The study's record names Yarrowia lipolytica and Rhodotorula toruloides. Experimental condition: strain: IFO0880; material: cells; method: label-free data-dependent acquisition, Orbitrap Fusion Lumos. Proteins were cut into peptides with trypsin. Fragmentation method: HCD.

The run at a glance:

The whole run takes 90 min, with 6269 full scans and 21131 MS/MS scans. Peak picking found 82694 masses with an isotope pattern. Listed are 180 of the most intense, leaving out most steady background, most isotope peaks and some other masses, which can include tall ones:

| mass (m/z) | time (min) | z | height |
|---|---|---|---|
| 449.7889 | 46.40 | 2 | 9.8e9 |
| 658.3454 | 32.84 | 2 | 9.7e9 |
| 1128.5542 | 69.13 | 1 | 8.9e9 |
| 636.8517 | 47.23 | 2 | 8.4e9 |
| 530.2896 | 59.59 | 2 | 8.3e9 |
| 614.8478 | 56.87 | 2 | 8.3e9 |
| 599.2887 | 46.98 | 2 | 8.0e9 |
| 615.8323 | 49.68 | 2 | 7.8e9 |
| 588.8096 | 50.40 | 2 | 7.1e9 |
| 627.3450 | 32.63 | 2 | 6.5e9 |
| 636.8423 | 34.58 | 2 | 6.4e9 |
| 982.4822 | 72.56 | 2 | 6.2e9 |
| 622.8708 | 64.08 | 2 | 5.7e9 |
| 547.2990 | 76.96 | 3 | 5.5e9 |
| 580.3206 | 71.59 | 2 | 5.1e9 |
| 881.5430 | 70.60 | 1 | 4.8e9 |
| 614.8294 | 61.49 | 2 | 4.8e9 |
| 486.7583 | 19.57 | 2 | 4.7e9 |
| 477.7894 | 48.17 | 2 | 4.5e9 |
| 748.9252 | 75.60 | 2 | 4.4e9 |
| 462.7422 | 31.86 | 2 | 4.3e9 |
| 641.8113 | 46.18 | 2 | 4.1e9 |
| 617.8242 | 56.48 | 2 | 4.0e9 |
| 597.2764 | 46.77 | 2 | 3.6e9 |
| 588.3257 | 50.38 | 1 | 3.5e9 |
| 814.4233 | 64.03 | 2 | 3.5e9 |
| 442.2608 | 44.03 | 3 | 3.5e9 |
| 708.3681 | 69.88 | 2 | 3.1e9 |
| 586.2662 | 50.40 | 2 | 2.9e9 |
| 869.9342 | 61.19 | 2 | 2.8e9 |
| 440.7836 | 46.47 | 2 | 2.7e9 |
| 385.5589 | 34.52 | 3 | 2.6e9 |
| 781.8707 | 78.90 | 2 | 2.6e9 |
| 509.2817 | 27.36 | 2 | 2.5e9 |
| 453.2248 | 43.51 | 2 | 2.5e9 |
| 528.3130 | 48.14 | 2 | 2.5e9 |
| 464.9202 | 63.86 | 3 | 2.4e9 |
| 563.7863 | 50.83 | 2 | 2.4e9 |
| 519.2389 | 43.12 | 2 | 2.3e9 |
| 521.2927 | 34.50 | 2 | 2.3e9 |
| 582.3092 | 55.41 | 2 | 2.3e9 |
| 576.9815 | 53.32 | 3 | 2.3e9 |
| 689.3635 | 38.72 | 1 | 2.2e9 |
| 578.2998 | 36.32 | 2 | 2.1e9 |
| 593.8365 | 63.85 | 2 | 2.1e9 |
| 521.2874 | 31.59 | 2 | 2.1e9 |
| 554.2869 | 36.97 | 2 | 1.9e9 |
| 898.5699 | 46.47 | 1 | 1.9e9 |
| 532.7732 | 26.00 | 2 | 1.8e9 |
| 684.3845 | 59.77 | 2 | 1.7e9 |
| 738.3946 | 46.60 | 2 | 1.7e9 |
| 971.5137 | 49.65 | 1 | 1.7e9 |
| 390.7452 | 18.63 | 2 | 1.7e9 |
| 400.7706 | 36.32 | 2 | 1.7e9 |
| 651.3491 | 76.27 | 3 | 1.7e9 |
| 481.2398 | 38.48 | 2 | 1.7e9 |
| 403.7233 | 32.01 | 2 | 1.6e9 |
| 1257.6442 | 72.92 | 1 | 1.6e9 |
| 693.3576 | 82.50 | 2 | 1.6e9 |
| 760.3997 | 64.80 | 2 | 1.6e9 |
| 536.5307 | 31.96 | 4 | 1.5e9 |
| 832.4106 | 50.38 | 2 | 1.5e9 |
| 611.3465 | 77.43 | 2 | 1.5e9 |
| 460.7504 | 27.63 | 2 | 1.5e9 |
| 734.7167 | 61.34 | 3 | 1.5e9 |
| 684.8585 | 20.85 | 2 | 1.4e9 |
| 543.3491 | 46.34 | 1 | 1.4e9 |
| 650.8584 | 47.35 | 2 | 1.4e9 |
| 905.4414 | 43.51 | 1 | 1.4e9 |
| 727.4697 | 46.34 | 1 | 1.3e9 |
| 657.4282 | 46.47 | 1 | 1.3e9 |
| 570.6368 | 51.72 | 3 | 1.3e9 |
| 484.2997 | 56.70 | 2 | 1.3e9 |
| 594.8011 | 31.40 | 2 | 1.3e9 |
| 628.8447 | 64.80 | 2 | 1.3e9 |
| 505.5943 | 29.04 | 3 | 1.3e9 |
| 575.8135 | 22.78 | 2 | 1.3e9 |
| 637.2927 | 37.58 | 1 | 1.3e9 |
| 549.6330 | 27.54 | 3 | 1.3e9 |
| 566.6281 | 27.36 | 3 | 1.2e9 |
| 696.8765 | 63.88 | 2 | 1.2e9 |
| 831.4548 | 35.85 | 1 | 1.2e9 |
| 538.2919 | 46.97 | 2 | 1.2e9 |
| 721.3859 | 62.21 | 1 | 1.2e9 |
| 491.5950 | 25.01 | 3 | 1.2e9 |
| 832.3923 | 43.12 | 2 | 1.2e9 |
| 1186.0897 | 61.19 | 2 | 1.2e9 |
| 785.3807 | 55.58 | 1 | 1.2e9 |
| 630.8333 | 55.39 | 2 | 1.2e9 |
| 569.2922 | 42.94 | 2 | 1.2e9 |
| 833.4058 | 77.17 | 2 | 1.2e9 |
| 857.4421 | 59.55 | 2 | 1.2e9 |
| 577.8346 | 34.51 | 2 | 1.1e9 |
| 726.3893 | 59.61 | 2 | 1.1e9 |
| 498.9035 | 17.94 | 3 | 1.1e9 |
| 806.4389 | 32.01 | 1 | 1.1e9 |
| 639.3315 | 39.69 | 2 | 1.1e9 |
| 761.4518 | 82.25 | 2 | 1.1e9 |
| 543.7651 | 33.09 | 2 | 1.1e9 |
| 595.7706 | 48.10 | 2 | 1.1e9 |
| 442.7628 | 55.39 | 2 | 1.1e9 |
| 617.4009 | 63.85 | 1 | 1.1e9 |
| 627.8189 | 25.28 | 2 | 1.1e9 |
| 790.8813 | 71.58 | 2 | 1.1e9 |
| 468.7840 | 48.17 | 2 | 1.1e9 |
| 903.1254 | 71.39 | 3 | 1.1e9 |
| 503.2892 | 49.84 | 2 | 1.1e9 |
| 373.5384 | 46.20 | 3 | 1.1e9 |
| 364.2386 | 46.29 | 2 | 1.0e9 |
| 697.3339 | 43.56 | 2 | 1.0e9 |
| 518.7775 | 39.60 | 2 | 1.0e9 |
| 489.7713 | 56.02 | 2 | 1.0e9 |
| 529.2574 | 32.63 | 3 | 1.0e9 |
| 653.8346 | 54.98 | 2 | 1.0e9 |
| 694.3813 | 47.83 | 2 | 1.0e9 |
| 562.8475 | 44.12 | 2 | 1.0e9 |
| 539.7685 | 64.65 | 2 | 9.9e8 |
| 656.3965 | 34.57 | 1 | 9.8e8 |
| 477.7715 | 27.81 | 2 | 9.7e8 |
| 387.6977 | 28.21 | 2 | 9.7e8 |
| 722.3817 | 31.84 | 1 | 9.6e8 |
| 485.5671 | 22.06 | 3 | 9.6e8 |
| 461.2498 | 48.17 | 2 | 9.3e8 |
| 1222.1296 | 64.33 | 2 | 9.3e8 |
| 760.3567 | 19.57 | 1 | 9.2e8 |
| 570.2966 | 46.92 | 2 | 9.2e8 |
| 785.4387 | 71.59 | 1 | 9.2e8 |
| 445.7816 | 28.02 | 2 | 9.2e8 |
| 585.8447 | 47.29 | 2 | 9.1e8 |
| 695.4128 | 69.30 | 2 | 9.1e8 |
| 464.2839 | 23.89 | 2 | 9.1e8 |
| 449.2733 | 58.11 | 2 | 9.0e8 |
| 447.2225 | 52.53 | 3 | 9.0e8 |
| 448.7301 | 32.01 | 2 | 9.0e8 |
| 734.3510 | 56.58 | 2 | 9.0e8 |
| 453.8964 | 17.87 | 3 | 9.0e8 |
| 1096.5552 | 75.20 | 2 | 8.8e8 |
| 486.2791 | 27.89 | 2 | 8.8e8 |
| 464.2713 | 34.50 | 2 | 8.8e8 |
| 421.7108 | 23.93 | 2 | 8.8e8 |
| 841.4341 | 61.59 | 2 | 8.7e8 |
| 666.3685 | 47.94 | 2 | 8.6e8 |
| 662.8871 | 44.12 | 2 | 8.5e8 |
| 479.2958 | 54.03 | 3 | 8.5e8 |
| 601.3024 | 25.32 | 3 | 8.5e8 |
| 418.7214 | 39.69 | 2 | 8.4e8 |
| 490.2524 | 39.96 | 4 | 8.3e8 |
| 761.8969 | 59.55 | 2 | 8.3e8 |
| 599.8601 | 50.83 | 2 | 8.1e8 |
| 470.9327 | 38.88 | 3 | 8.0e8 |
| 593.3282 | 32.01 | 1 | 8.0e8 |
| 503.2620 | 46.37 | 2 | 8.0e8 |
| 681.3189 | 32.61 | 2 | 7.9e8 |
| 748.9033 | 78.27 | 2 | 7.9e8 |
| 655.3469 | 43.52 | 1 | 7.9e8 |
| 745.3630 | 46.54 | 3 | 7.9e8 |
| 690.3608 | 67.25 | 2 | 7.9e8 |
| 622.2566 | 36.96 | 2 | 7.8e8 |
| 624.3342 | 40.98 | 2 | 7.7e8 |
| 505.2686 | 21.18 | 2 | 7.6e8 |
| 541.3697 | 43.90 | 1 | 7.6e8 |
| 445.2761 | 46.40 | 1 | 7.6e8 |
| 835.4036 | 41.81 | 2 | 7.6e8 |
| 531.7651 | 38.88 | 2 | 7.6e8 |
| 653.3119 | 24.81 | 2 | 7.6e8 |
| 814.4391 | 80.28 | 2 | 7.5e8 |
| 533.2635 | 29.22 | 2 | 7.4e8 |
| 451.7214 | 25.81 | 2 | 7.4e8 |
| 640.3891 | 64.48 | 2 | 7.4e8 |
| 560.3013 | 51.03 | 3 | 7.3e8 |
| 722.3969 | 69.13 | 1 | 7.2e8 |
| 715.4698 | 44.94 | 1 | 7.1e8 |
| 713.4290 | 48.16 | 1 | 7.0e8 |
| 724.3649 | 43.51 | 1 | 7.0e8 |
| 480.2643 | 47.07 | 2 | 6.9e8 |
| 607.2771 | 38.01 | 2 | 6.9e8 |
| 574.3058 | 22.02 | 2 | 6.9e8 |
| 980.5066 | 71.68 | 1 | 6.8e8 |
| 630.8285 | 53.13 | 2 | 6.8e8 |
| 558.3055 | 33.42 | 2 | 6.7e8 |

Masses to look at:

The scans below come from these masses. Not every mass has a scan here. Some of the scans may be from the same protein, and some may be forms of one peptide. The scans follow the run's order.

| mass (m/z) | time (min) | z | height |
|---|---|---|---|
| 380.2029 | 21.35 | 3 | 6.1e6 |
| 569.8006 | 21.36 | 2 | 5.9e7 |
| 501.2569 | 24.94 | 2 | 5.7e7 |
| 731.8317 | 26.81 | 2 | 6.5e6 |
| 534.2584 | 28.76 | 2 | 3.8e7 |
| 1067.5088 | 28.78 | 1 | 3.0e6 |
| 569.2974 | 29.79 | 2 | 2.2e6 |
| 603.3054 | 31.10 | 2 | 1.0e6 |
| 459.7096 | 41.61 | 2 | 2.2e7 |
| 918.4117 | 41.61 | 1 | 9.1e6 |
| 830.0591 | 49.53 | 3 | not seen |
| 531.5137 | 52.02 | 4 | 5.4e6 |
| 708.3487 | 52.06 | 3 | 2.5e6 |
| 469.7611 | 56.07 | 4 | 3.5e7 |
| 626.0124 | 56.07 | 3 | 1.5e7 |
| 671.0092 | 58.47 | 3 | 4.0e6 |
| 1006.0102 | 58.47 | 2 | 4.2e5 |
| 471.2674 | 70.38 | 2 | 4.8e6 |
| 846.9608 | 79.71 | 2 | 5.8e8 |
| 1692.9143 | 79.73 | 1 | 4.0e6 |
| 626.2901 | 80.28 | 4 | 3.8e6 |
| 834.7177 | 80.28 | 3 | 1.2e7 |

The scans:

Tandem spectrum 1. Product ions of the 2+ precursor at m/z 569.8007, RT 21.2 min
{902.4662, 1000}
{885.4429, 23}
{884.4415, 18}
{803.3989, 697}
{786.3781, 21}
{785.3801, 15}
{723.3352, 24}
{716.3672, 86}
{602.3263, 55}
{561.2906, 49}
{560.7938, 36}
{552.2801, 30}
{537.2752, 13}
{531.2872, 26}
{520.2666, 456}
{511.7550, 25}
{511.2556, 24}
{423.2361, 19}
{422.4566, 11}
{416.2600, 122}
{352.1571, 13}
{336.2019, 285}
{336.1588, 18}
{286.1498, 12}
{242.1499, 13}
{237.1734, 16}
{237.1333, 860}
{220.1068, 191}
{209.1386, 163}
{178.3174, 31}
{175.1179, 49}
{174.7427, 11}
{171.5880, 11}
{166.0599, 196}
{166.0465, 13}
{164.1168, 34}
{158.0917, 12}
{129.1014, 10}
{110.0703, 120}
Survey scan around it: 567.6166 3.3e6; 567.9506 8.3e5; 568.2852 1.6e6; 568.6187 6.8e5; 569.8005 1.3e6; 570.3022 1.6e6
Ion assignments: 110.0703 = H immonium, 158.0917 = y1-NH3, 175.1179 = y1, 209.1386 = a2, 237.1333 = b2, 242.1499 = int. LQ, 286.1498 = y2-NH3, 336.2019 = b3, 416.2600 = y3, 423.2361 = b4, 511.2556 = y9-H2O^2+, 511.7550 = y9-NH3^2+, 520.2666 = y9^2+, 531.2872 = y4, 537.2752 = b5, 560.7938 = parent-H2O^2+, 561.2906 = parent-NH3^2+, 602.3263 = y5, 716.3672 = y6, 723.3352 = b7, 785.3801 = y7-H2O, 786.3781 = y7-NH3, 803.3989 = y7, 885.4429 = y8-NH3, 902.4662 = y8
Assignment: VHVSNADLQR (prob. 0.99)

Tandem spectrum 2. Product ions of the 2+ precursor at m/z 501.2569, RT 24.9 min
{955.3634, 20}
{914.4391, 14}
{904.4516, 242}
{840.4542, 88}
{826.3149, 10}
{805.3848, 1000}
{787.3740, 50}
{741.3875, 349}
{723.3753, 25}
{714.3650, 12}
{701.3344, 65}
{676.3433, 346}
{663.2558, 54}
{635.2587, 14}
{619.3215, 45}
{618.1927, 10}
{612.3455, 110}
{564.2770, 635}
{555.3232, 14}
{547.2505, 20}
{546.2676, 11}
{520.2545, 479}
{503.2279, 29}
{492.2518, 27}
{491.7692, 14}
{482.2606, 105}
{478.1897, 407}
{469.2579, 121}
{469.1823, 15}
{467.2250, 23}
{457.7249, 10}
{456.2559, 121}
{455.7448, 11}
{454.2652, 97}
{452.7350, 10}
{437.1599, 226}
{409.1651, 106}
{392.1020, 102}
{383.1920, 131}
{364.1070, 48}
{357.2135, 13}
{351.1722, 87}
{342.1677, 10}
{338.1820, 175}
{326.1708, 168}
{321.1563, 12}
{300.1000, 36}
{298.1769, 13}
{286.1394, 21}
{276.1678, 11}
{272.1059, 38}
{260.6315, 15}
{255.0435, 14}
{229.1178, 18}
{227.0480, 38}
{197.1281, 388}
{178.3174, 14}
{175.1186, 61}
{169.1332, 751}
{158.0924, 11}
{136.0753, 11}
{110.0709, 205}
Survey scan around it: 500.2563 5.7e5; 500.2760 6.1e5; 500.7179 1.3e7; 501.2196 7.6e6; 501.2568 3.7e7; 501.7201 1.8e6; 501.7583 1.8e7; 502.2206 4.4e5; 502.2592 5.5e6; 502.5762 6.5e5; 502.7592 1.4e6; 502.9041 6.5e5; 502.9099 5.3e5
Ion assignments: 158.0924 = y1-NH3, 169.1332 = a2, 175.1186 = y1, 197.1281 = b2, 229.1178 = int. VE, 260.6315 = y4^2+, 276.1678 = y2, 286.1394 = int. VEG, 298.1769 = a3, 326.1708 = b3, 383.1920 = b4, 452.7350 = y8^2+, 454.2652 = a5, 456.2559 = y4-CH4SO, 469.2579 = parent-CH4SO^2+, 482.2606 = b5, 492.2518 = parent-H2O^2+, 503.2279 = y4-NH3, 520.2545 = y4, 555.3232 = y5-CH4SO, 612.3455 = y6-CH4SO, 619.3215 = y5, 676.3433 = y6, 741.3875 = y7-CH4SO, 787.3740 = y7-H2O, 805.3848 = y7, 840.4542 = y8-CH4SO, 904.4516 = y8
Assignment: PVEGVPM(ox)TR (prob. 0.95)

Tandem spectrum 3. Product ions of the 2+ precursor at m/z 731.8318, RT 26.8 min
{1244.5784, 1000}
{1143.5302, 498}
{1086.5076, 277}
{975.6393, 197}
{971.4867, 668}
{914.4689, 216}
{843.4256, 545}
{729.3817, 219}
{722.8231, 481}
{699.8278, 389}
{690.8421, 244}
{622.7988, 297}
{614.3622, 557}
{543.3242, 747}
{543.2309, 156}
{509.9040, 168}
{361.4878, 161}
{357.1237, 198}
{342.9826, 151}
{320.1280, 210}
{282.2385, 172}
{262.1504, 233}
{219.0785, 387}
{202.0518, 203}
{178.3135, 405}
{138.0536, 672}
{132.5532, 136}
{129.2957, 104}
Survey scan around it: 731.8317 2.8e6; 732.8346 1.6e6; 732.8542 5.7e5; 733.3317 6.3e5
Ion assignments: 219.0785 = b2, 262.1504 = y2, 320.1280 = b3, 543.3242 = y5, 614.3622 = y6, 622.7988 = y13^2+, 699.8278 = parent-CH4SO^2+, 722.8231 = parent-H2O^2+, 729.3817 = y7, 843.4256 = y8, 914.4689 = y9, 971.4867 = y10, 1086.5076 = y11, 1143.5302 = y12, 1244.5784 = y13
Assignment: AM(ox)TGDGANDAPALSR (prob. 0.99)

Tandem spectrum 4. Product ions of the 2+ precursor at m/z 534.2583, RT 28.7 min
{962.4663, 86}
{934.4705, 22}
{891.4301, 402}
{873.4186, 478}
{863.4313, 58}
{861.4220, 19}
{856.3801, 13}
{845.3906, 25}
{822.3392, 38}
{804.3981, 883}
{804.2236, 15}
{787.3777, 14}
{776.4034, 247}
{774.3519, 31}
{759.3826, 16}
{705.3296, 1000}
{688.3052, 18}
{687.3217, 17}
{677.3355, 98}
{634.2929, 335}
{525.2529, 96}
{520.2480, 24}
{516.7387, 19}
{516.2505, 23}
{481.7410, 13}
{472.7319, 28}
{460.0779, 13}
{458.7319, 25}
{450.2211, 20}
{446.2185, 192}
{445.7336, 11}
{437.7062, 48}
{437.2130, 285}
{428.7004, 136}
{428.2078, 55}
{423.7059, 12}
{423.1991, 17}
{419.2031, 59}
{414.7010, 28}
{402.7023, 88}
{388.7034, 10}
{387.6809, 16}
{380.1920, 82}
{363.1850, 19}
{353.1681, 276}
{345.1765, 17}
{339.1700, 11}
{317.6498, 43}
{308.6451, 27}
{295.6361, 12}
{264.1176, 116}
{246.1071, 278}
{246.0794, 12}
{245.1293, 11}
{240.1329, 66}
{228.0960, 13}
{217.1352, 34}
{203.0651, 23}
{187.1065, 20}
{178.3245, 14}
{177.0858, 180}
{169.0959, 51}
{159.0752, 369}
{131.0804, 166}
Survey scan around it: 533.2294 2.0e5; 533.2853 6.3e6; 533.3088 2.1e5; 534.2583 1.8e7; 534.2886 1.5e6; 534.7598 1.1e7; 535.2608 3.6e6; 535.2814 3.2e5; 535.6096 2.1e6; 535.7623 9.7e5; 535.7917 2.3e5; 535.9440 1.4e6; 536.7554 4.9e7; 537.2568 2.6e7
Ion assignments: 159.0752 = y2-H2O, 169.0959 = int. VS-H2O, 177.0858 = y2, 187.1065 = int. VS, 246.1071 = y3-H2O, 264.1176 = y3, 308.6451 = b5-H2O^2+, 317.6498 = b5^2+, 345.1765 = y4-H2O, 353.1681 = b6^2+, 363.1850 = y4, 402.7023 = b7^2+, 419.2031 = b3, 437.2130 = b8-H2O^2+, 437.7062 = b8-NH3^2+, 446.2185 = b8^2+, 472.7319 = b9-H2O^2+, 481.7410 = b9^2+, 520.2480 = b4, 525.2529 = parent-H2O^2+, 634.2929 = b5, 677.3355 = a6, 687.3217 = b6-H2O, 688.3052 = b6-NH3, 705.3296 = b6, 776.4034 = a7, 787.3777 = b7-NH3, 804.3981 = b7, 863.4313 = a8, 873.4186 = b8-H2O, 891.4301 = b8, 934.4705 = a9, 962.4663 = b9
Assignment: RFDTNAVSAS (prob. 0.99)

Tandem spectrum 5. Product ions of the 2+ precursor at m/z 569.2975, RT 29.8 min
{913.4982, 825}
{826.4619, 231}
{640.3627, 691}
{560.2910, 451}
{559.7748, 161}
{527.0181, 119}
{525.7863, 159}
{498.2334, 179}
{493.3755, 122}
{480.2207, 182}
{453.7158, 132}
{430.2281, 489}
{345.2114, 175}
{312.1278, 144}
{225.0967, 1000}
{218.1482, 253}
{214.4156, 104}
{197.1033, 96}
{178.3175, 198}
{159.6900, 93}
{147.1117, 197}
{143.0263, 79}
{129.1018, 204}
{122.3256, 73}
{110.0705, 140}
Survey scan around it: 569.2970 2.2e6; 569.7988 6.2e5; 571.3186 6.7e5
Ion assignments: 110.0705 = H immonium, 129.1018 = y1-H2O, 147.1117 = y1, 197.1033 = a2, 218.1482 = y2, 225.0967 = b2, 312.1278 = b3, 430.2281 = y4, 480.2207 = b5-H2O, 498.2334 = b5, 525.7863 = y10^2+, 560.2910 = parent-H2O^2+, 640.3627 = y6, 826.4619 = y8, 913.4982 = y9
Assignment: SHSSVPLPDAK (prob. 0.99)

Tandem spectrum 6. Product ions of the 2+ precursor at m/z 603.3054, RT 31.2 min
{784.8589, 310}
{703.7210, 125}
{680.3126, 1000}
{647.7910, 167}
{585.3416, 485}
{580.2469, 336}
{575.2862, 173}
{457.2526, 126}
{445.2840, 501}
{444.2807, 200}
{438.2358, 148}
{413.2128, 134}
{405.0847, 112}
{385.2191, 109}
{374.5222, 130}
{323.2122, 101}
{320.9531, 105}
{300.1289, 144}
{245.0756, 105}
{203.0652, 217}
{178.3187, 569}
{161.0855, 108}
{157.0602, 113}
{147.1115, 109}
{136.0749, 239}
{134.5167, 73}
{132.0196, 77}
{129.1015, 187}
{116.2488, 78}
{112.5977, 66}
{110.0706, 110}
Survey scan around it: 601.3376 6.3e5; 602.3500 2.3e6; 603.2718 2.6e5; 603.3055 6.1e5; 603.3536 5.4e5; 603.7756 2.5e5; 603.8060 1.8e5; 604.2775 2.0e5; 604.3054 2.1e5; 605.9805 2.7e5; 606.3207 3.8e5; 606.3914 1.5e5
Ion assignments: -
Assignment: not identified

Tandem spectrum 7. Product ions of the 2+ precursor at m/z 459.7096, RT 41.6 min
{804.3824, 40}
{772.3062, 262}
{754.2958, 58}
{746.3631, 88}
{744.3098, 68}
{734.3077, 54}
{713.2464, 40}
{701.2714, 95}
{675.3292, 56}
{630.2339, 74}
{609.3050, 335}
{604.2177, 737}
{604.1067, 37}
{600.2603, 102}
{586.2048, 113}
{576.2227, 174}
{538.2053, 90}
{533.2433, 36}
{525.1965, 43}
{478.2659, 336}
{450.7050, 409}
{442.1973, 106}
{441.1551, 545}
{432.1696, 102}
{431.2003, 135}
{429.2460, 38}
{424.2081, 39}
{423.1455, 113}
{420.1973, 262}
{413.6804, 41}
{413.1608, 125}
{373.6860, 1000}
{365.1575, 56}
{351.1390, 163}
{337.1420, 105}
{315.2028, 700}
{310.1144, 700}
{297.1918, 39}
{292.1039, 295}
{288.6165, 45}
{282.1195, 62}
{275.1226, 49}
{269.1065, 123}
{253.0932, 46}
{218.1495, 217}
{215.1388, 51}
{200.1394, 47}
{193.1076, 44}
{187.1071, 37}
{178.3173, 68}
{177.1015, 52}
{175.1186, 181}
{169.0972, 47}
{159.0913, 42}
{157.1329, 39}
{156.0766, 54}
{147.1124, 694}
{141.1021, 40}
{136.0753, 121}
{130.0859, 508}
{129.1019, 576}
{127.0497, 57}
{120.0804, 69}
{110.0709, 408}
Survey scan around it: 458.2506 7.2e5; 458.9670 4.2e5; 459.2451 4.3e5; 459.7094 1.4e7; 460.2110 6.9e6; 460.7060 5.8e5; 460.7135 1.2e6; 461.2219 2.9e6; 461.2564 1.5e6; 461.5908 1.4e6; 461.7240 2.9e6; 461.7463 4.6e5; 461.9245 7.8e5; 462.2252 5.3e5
Ion assignments: 110.0709 = H immonium, 129.1019 = y1-H2O, 130.0859 = y1-NH3, 136.0753 = Y immonium, 141.1021 = int. PA-CO, 147.1124 = y1, 169.0972 = int. PA, 200.1394 = y2-H2O, 218.1495 = y2, 253.0932 = int. DH, 269.1065 = int. HM, 282.1195 = a3, 292.1039 = b3-H2O, 297.1918 = y3-H2O, 310.1144 = b3, 315.2028 = y3, 351.1390 = b6^2+, 373.6860 = y6^2+, 413.1608 = a4, 423.1455 = b4-H2O, 431.2003 = y7^2+, 432.1696 = int. HMY, 441.1551 = b4, 450.7050 = parent-H2O^2+, 478.2659 = y4, 576.2227 = a5, 586.2048 = b5-H2O, 604.2177 = b5, 609.3050 = y5, 701.2714 = b6, 744.3098 = a7, 746.3631 = y6, 754.2958 = b7-H2O, 772.3062 = b7
Assignment: GDHMYPAK (prob. 0.99)

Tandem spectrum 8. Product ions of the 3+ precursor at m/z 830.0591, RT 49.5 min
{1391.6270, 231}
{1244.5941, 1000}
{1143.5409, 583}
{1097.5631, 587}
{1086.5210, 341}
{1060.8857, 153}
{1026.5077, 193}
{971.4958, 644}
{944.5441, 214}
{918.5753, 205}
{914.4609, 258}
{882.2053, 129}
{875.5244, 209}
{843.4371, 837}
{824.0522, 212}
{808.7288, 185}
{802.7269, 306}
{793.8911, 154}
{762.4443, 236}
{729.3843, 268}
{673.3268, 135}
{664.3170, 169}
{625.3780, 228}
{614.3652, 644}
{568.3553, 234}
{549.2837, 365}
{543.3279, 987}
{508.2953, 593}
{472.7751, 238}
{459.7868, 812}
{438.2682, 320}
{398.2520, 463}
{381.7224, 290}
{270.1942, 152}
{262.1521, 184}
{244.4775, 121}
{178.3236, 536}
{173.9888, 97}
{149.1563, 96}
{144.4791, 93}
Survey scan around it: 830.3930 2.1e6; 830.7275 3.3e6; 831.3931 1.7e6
Relative to scan 3, this peptide measures about 1025.51 Da heavier. The peaks in common include that scan's y5, y6, y7, y8, y9, y10, y11 and y12. Shifted by that mass: scan 3's b2 to 1244.5941 (b11 here).
Ion assignments: 262.1521 = y2, 270.1942 = b2, 381.7224 = b7^2+, 398.2520 = b3, 438.2682 = b8^2+, 543.3279 = y5, 549.2837 = b10^2+, 568.3553 = b5, 614.3652 = y6, 625.3780 = b6, 664.3170 = b12-H2O^2+, 673.3268 = b12^2+, 729.3843 = y7, 762.4443 = b7, 808.7288 = parent-CH4SO^3+, 824.0522 = parent-H2O^3+, 843.4371 = y8, 875.5244 = b8, 914.4609 = y9, 971.4958 = y10, 1026.5077 = b9, 1086.5210 = y11, 1097.5631 = b10, 1143.5409 = y12, 1244.5941 = b11, 1391.6270 = y14
Assignment: RLQGLGHLC(triox)AM(ox)TGDGANDAPALSR (prob. 0.90)

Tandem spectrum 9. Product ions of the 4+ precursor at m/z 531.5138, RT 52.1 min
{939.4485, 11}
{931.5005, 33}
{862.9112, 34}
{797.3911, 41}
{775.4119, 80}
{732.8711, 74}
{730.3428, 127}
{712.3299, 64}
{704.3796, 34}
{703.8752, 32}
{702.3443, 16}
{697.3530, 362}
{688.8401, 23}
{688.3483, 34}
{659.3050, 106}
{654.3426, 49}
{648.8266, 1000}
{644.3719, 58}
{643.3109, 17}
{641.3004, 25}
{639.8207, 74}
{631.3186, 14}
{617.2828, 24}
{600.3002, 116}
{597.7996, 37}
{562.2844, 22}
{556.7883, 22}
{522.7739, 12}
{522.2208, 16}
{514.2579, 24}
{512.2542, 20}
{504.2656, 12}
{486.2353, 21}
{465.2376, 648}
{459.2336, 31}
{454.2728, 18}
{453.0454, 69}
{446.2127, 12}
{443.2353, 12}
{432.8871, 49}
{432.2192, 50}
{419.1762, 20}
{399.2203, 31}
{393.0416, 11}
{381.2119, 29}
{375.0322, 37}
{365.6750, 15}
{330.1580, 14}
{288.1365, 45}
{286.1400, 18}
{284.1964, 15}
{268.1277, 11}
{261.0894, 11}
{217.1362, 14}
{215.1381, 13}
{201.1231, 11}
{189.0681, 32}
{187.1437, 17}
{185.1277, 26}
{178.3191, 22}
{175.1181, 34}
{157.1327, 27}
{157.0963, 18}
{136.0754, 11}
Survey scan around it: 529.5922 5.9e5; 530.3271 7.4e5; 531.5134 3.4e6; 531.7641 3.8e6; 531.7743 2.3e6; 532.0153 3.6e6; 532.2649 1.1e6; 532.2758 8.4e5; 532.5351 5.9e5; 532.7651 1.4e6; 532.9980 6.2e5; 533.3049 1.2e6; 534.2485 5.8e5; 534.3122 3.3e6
Ion assignments: 157.0963 = a2, 175.1181 = y1, 187.1437 = int. TL-CO, 201.1231 = int. SL, 215.1381 = int. TL, 261.0894 = int. ME, 268.1277 = b3-H2O, 286.1400 = b3, 381.2119 = b4-H2O, 399.2203 = b4, 432.8871 = y11^3+, 465.2376 = y12^3+, 512.2542 = b5-H2O, 556.7883 = y9^2+, 600.3002 = y10^2+, 617.2828 = y5, 639.8207 = y11-H2O^2+, 641.3004 = b6-H2O, 643.3109 = int. PTLMEA, 648.8266 = y11^2+, 659.3050 = b6, 688.3483 = y12-H2O^2+, 688.8401 = y12-NH3^2+, 697.3530 = y12^2+, 702.3443 = a7, 712.3299 = b7-H2O, 730.3428 = b7, 732.8711 = y13^2+, 797.3911 = y14^2+, 862.9112 = b16^2+
Assignment: SPTLMEAPPSLRPEMSSHR (prob. 0.99)

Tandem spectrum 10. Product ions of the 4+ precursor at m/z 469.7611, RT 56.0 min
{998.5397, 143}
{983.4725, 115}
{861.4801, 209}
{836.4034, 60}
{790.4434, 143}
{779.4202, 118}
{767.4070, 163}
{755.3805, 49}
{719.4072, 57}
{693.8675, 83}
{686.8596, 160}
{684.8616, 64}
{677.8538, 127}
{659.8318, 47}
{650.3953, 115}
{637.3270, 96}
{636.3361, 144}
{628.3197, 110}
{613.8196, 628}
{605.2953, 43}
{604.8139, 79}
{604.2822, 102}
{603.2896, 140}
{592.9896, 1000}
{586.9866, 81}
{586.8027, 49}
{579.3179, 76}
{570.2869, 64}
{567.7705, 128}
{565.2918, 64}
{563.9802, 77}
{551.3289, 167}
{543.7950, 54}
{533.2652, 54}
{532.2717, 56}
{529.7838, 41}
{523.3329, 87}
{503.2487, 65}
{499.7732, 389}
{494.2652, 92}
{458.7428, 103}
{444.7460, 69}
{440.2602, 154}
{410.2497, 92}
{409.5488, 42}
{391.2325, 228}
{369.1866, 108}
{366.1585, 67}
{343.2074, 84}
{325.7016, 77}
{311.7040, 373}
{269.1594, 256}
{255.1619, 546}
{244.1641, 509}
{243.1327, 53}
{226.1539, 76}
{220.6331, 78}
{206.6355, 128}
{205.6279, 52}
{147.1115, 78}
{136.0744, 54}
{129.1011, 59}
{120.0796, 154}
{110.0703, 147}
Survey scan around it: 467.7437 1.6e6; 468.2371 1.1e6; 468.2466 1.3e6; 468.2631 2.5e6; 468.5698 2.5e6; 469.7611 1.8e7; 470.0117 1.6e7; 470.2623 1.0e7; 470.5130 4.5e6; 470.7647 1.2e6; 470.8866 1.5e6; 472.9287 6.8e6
Ion assignments: 110.0703 = H immonium, 120.0796 = F immonium, 129.1011 = y1-H2O, 147.1115 = y1, 220.6331 = b4^2+, 226.1539 = y2-H2O, 244.1641 = y2, 269.1594 = b5^2+, 325.7016 = b6^2+, 343.2074 = b3, 366.1585 = int. PMH, 391.2325 = y3, 409.5488 = y11^3+, 440.2602 = b4, 499.7732 = y9^2+, 543.7950 = b10^2+, 563.9802 = y15^3+, 565.2918 = y10^2+, 579.3179 = b11^2+, 592.9896 = y16^3+, 604.8139 = y11-H2O^2+, 613.8196 = y11^2+, 636.3361 = b12^2+, 650.3953 = b6, 677.8538 = b13-H2O^2+, 686.8596 = b13^2+, 719.4072 = y6, 767.4070 = y14^2+, 790.4434 = y7, 861.4801 = y8, 998.5397 = y9
Assignment: VSRPPLPMHAANTLFPK (prob. 0.99)

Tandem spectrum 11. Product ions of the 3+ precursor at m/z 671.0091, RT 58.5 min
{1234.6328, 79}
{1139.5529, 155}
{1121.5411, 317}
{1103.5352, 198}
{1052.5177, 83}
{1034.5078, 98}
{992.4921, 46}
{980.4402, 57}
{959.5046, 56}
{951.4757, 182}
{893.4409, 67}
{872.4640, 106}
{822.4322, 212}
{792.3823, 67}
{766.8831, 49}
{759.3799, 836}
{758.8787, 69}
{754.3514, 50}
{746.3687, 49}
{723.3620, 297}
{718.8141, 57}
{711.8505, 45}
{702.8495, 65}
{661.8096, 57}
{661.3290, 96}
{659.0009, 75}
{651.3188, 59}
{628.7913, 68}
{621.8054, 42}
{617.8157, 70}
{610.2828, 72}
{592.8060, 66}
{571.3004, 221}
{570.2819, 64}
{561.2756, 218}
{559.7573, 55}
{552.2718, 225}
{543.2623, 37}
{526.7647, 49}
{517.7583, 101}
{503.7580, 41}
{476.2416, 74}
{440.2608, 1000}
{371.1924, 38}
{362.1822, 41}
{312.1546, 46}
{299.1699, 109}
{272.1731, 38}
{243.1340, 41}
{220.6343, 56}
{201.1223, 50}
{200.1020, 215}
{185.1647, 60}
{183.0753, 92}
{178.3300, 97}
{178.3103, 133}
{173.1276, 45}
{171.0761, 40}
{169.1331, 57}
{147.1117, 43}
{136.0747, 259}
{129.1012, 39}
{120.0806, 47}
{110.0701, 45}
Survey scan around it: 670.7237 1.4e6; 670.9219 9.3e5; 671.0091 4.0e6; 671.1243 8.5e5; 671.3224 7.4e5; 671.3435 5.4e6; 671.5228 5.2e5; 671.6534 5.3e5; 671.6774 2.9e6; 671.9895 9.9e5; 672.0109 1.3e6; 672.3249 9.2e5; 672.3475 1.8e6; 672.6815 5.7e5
Ion assignments: 110.0701 = H immonium, 173.1276 = int. SI-CO, 201.1223 = int. SI, 220.6343 = y4^2+, 243.1340 = b2, 272.1731 = y2, 362.1822 = b6^2+, 371.1924 = y7-H2O^2+, 440.2608 = y4, 476.2416 = b8^2+, 517.7583 = b9-H2O^2+, 526.7647 = b9^2+, 561.2756 = b10-H2O^2+, 570.2819 = b10^2+, 571.3004 = y5, 610.2828 = b5, 617.8157 = b11-H2O^2+, 661.3290 = b12-H2O^2+, 711.8505 = b13-H2O^2+, 723.3620 = b6, 759.3799 = y7, 822.4322 = b7, 872.4640 = y8, 951.4757 = b8, 959.5046 = y9, 1034.5078 = b9-H2O, 1052.5177 = b9, 1121.5411 = b10-H2O, 1139.5529 = b10, 1234.6328 = b11-H2O
Assignment: LETHELVETSISTMPAPR (prob. 0.99)

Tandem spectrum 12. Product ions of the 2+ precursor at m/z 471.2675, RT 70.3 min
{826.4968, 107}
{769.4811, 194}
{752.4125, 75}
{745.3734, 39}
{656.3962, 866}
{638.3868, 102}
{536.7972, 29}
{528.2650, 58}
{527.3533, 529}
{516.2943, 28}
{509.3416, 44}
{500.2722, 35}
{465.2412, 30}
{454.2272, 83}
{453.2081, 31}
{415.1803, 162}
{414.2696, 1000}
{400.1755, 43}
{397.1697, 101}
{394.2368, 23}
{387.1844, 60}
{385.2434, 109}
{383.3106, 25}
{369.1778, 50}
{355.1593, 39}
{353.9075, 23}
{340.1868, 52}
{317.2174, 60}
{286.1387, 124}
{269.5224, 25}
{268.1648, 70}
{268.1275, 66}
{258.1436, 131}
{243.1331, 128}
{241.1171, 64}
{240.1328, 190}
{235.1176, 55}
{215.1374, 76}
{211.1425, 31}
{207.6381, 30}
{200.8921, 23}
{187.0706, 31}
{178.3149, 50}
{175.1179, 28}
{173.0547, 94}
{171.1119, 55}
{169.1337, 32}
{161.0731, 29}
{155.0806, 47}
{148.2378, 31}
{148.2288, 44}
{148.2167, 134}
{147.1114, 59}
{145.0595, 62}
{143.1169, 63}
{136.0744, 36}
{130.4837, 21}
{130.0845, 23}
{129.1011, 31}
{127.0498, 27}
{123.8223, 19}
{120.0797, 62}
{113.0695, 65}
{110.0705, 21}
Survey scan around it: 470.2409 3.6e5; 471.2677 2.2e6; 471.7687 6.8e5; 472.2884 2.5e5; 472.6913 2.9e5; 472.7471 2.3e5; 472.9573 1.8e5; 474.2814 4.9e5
Ion assignments: -
Assignment: not identified

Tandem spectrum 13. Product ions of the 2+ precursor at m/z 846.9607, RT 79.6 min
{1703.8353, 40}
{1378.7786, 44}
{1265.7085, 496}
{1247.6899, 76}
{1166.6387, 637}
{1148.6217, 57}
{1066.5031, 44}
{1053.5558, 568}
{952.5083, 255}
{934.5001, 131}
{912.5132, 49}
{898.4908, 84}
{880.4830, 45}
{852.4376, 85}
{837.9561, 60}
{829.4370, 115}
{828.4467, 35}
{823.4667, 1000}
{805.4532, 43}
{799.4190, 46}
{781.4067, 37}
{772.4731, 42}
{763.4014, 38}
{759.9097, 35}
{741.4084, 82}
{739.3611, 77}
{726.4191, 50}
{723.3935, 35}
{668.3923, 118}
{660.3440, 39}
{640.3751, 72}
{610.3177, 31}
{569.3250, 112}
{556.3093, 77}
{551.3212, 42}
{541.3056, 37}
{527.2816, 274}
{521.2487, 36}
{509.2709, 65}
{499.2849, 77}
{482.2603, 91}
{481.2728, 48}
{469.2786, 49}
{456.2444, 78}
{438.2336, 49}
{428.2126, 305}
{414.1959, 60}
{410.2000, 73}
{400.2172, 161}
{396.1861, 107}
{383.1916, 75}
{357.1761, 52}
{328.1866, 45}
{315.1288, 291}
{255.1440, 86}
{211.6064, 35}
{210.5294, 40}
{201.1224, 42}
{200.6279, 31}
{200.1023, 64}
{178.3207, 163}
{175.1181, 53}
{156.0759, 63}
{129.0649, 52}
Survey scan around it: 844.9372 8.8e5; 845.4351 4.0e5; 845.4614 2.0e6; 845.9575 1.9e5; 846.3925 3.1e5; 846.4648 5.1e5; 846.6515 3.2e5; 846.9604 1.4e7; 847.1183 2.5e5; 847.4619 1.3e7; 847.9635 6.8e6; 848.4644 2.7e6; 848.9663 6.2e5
Ion assignments: 129.0649 = b2, 156.0759 = y1, 200.1023 = b3, 201.1224 = int. LS, 255.1440 = y2, 315.1288 = b4, 328.1866 = int. DIV, 400.2172 = a5, 410.2000 = b5-H2O, 428.2126 = b5, 456.2444 = int. PGLST, 469.2786 = y4, 499.2849 = a6, 509.2709 = b6-H2O, 527.2816 = b6, 556.3093 = y5, 569.3250 = int. PGLSTI, 723.3935 = b8-H2O, 726.4191 = y7, 741.4084 = b8, 805.4532 = y8-H2O, 823.4667 = y8, 837.9561 = parent-H2O^2+, 852.4376 = b9-H2O, 934.5001 = y9-H2O, 952.5083 = y9, 1053.5558 = y10, 1148.6217 = y11-H2O, 1166.6387 = y11, 1247.6899 = y12-H2O, 1265.7085 = y12, 1378.7786 = y13
Assignment: GAADIVLTEPGLSTIVH (prob. 0.99)

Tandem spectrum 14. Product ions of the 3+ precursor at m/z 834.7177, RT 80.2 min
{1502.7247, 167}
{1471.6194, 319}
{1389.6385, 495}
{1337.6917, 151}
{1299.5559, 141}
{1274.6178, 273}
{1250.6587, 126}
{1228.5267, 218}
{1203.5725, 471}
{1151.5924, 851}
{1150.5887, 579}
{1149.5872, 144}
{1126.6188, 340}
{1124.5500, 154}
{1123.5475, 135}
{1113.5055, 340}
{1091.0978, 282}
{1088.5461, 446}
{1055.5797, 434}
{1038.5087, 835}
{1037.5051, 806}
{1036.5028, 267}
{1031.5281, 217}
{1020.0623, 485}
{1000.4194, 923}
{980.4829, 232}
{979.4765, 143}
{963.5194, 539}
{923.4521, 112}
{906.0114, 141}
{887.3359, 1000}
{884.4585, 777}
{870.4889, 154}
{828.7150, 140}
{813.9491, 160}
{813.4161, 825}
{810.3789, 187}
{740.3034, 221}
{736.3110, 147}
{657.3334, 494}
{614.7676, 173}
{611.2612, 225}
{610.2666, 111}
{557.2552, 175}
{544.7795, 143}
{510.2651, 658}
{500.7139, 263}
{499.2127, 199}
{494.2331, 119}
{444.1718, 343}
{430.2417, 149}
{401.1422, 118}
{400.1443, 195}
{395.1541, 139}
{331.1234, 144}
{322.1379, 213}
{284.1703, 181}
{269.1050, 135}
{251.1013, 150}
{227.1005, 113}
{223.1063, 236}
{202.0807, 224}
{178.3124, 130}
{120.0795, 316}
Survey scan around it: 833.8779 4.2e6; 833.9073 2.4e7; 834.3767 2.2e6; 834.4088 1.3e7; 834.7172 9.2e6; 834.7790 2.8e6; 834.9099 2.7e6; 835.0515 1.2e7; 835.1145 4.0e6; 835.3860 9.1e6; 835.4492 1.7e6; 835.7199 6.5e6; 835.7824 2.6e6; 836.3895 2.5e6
Ion assignments: 120.0795 = F immonium, 227.1005 = int. PE, 269.1050 = b2, 284.1703 = y2, 444.1718 = b7^2+, 500.7139 = b8^2+, 510.2651 = y4, 544.7795 = y10^2+, 557.2552 = b9^2+, 611.2612 = b5, 614.7676 = b10^2+, 657.3334 = y5, 736.3110 = b13^2+, 740.3034 = b6, 813.4161 = y7, 828.7150 = parent-H2O^3+, 884.4585 = y8, 887.3359 = b7, 1000.4194 = b8, 1031.5281 = y9, 1088.5461 = y10, 1113.5055 = b9, 1203.5725 = y11, 1228.5267 = b10, 1274.6178 = y12, 1299.5559 = b11, 1389.6385 = y13, 1471.6194 = b13, 1502.7247 = y14
Assignment: HMNLDEM(ox)ILDADGFAGVFPEHK (prob. 0.99)

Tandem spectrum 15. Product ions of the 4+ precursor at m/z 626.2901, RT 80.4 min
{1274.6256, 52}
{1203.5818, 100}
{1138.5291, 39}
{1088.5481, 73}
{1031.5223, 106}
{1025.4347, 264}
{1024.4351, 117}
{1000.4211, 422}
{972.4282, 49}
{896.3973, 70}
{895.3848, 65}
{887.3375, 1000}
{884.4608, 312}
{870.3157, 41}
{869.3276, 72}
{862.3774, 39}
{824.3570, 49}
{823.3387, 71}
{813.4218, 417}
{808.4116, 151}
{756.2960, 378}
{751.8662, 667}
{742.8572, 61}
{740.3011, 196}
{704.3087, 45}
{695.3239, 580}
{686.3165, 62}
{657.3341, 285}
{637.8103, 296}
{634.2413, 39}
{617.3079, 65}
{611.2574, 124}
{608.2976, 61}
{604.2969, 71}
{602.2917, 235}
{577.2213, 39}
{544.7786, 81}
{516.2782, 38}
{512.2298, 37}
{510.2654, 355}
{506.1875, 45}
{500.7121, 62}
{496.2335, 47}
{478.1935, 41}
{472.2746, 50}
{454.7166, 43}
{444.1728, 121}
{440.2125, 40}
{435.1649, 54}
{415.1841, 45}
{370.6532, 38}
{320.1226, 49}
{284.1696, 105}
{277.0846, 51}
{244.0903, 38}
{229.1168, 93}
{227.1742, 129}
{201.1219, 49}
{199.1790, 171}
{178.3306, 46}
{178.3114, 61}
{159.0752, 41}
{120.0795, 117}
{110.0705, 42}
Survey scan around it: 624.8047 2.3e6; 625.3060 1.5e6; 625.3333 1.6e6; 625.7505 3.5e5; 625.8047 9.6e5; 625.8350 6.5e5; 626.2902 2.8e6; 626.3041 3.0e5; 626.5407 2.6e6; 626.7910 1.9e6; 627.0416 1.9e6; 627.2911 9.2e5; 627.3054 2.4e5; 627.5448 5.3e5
Same neutral mass as scan 14, in a different charge state and at about the same time. Shared peaks include that scan's y5, y7, y8, y9, y10, y10^2+, y11 and y12.
Ion assignments: 110.0705 = H immonium, 120.0795 = F immonium, 199.1790 = int. IL-CO, 201.1219 = int. LD-CO, 227.1742 = int. IL, 229.1168 = int. LD, 244.0903 = int. ADG, 277.0846 = int. EM(ox), 284.1696 = y2, 320.1226 = int. DGF, 370.6532 = b6^2+, 415.1841 = int. LDAD, 435.1649 = b7-H2O^2+, 444.1728 = b7^2+, 496.2335 = b4, 500.7121 = b8^2+, 510.2654 = y4, 544.7786 = y10^2+, 602.2917 = y11^2+, 611.2574 = b5, 637.8103 = y12^2+, 657.3341 = y5, 686.3165 = y13-H2O^2+, 695.3239 = y13^2+, 740.3011 = b6, 742.8572 = y14-H2O^2+, 751.8662 = y14^2+, 808.4116 = y15^2+, 813.4218 = y7, 823.3387 = b7-CH4SO, 869.3276 = b7-H2O, 870.3157 = b7-NH3, 884.4608 = y8, 887.3375 = b7, 972.4282 = a8, 1000.4211 = b8, 1031.5223 = y9, 1088.5481 = y10, 1203.5818 = y11, 1274.6256 = y12
Assignment: HMNLDEM(ox)ILDADGFAGVFPEHK (prob. 0.98)

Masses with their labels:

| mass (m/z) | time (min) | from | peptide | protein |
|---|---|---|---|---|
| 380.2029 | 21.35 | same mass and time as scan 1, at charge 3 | VHVSNADLQR | Plasma membrane ATPase (A0A0K3C9M6) |
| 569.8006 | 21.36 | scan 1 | VHVSNADLQR | Plasma membrane ATPase (A0A0K3C9M6) |
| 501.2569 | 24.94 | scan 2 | PVEGVPM(ox)TR | Plasma membrane ATPase (A0A0K3C9M6) |
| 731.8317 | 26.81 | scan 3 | AM(ox)TGDGANDAPALSR | Plasma membrane ATPase (A0A0K3C9M6) |
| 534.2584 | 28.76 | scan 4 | RFDTNAVSAS | BY PROTMAP: gi|342320734|gb|EGU12673.1| Proteophosphoglycan ppg4 [Rhodotorula glutinis ATCC 204091] (A0A0K3C4U4) |
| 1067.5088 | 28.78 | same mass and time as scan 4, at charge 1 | RFDTNAVSAS | BY PROTMAP: gi|342320734|gb|EGU12673.1| Proteophosphoglycan ppg4 [Rhodotorula glutinis ATCC 204091] (A0A0K3C4U4) |
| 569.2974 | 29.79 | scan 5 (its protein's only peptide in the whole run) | SHSSVPLPDAK | BY PROTMAP: gi|472586198|gb|EMS23726.1| G1/S-specific cyclin Pcl5 [Rhodosporidium toruloides NP11] gi|647397716|emb|CDR40952.1| RHTO0S05e09582g1_1 [Rhodosporidium toruloides] (A0A0K3CSR5) (rests on one peptide) |
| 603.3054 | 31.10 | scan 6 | no label | - |
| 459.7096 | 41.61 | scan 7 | GDHMYPAK | Plasma membrane ATPase (A0A0K3C9M6) |
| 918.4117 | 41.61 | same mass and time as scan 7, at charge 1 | GDHMYPAK | Plasma membrane ATPase (A0A0K3C9M6) |
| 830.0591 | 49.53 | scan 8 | RLQGLGHLC(triox)AM(ox)TGDGANDAPALSR | Plasma membrane ATPase (A0A0K3C9M6) |
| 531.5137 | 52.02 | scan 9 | SPTLMEAPPSLRPEMSSHR | BY PROTMAP: gi|472585139|gb|EMS22705.1| Rgp1 family protein [Rhodosporidium toruloides NP11] gi|647400096|emb|CDR45202.1| RHTO0S10e06722g1_1 [Rhodosporidium toruloides] (A0A0K3CFK7) |
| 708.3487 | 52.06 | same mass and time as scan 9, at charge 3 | SPTLMEAPPSLRPEMSSHR | BY PROTMAP: gi|472585139|gb|EMS22705.1| Rgp1 family protein [Rhodosporidium toruloides NP11] gi|647400096|emb|CDR45202.1| RHTO0S10e06722g1_1 [Rhodosporidium toruloides] (A0A0K3CFK7) |
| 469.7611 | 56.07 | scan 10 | VSRPPLPMHAANTLFPK | BY PROTMAP: gi|342320734|gb|EGU12673.1| Proteophosphoglycan ppg4 [Rhodotorula glutinis ATCC 204091] (A0A0K3C4U4) |
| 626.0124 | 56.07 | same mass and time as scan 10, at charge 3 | VSRPPLPMHAANTLFPK | BY PROTMAP: gi|342320734|gb|EGU12673.1| Proteophosphoglycan ppg4 [Rhodotorula glutinis ATCC 204091] (A0A0K3C4U4) |
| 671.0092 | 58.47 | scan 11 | LETHELVETSISTMPAPR | BY PROTMAP: gi|472585139|gb|EMS22705.1| Rgp1 family protein [Rhodosporidium toruloides NP11] gi|647400096|emb|CDR45202.1| RHTO0S10e06722g1_1 [Rhodosporidium toruloides] (A0A0K3CFK7) |
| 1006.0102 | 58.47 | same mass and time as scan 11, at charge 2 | LETHELVETSISTMPAPR | BY PROTMAP: gi|472585139|gb|EMS22705.1| Rgp1 family protein [Rhodosporidium toruloides NP11] gi|647400096|emb|CDR45202.1| RHTO0S10e06722g1_1 [Rhodosporidium toruloides] (A0A0K3CFK7) |
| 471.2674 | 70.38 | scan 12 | no label | - |
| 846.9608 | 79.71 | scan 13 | GAADIVLTEPGLSTIVH | Plasma membrane ATPase (A0A0K3C9M6) |
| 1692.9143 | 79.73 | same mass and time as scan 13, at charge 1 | GAADIVLTEPGLSTIVH | Plasma membrane ATPase (A0A0K3C9M6) |
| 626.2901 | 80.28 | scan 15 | HMNLDEM(ox)ILDADGFAGVFPEHK | Plasma membrane ATPase (A0A0K3C9M6) |
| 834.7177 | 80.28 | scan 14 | HMNLDEM(ox)ILDADGFAGVFPEHK | Plasma membrane ATPase (A0A0K3C9M6) |

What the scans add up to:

- Scans 1, 2, 3, 7, 8, 13, 14 and 15: 7 peptides of Plasma membrane ATPase (FGENESH: predicted gene_4.96, A0A0K3C9M6). These scans cover residues 606-613, 626-647, 653-676, 692-708, 940-948 and 977-986 of its 1001 residues.
- Scans 4 and 10: 2 peptides of BY PROTMAP: gi|342320734|gb|EGU12673.1| Proteophosphoglycan ppg4 [Rhodotorula glutinis ATCC 204091] (FGENESH: predicted gene_1.530, A0A0K3C4U4). These scans cover residues 90-106 and 155-164 of its 1547 residues.
- Scans 9 and 11: 2 peptides of BY PROTMAP: gi|472585139|gb|EMS22705.1| Rgp1 family protein [Rhodosporidium toruloides NP11] gi|647400096|emb|CDR45202.1| RHTO0S10e06722g1_1 [Rhodosporidium toruloides] (FGENESH: predicted gene_6.125, A0A0K3CFK7). These scans cover residues 752-770 and 851-868 of its 1107 residues.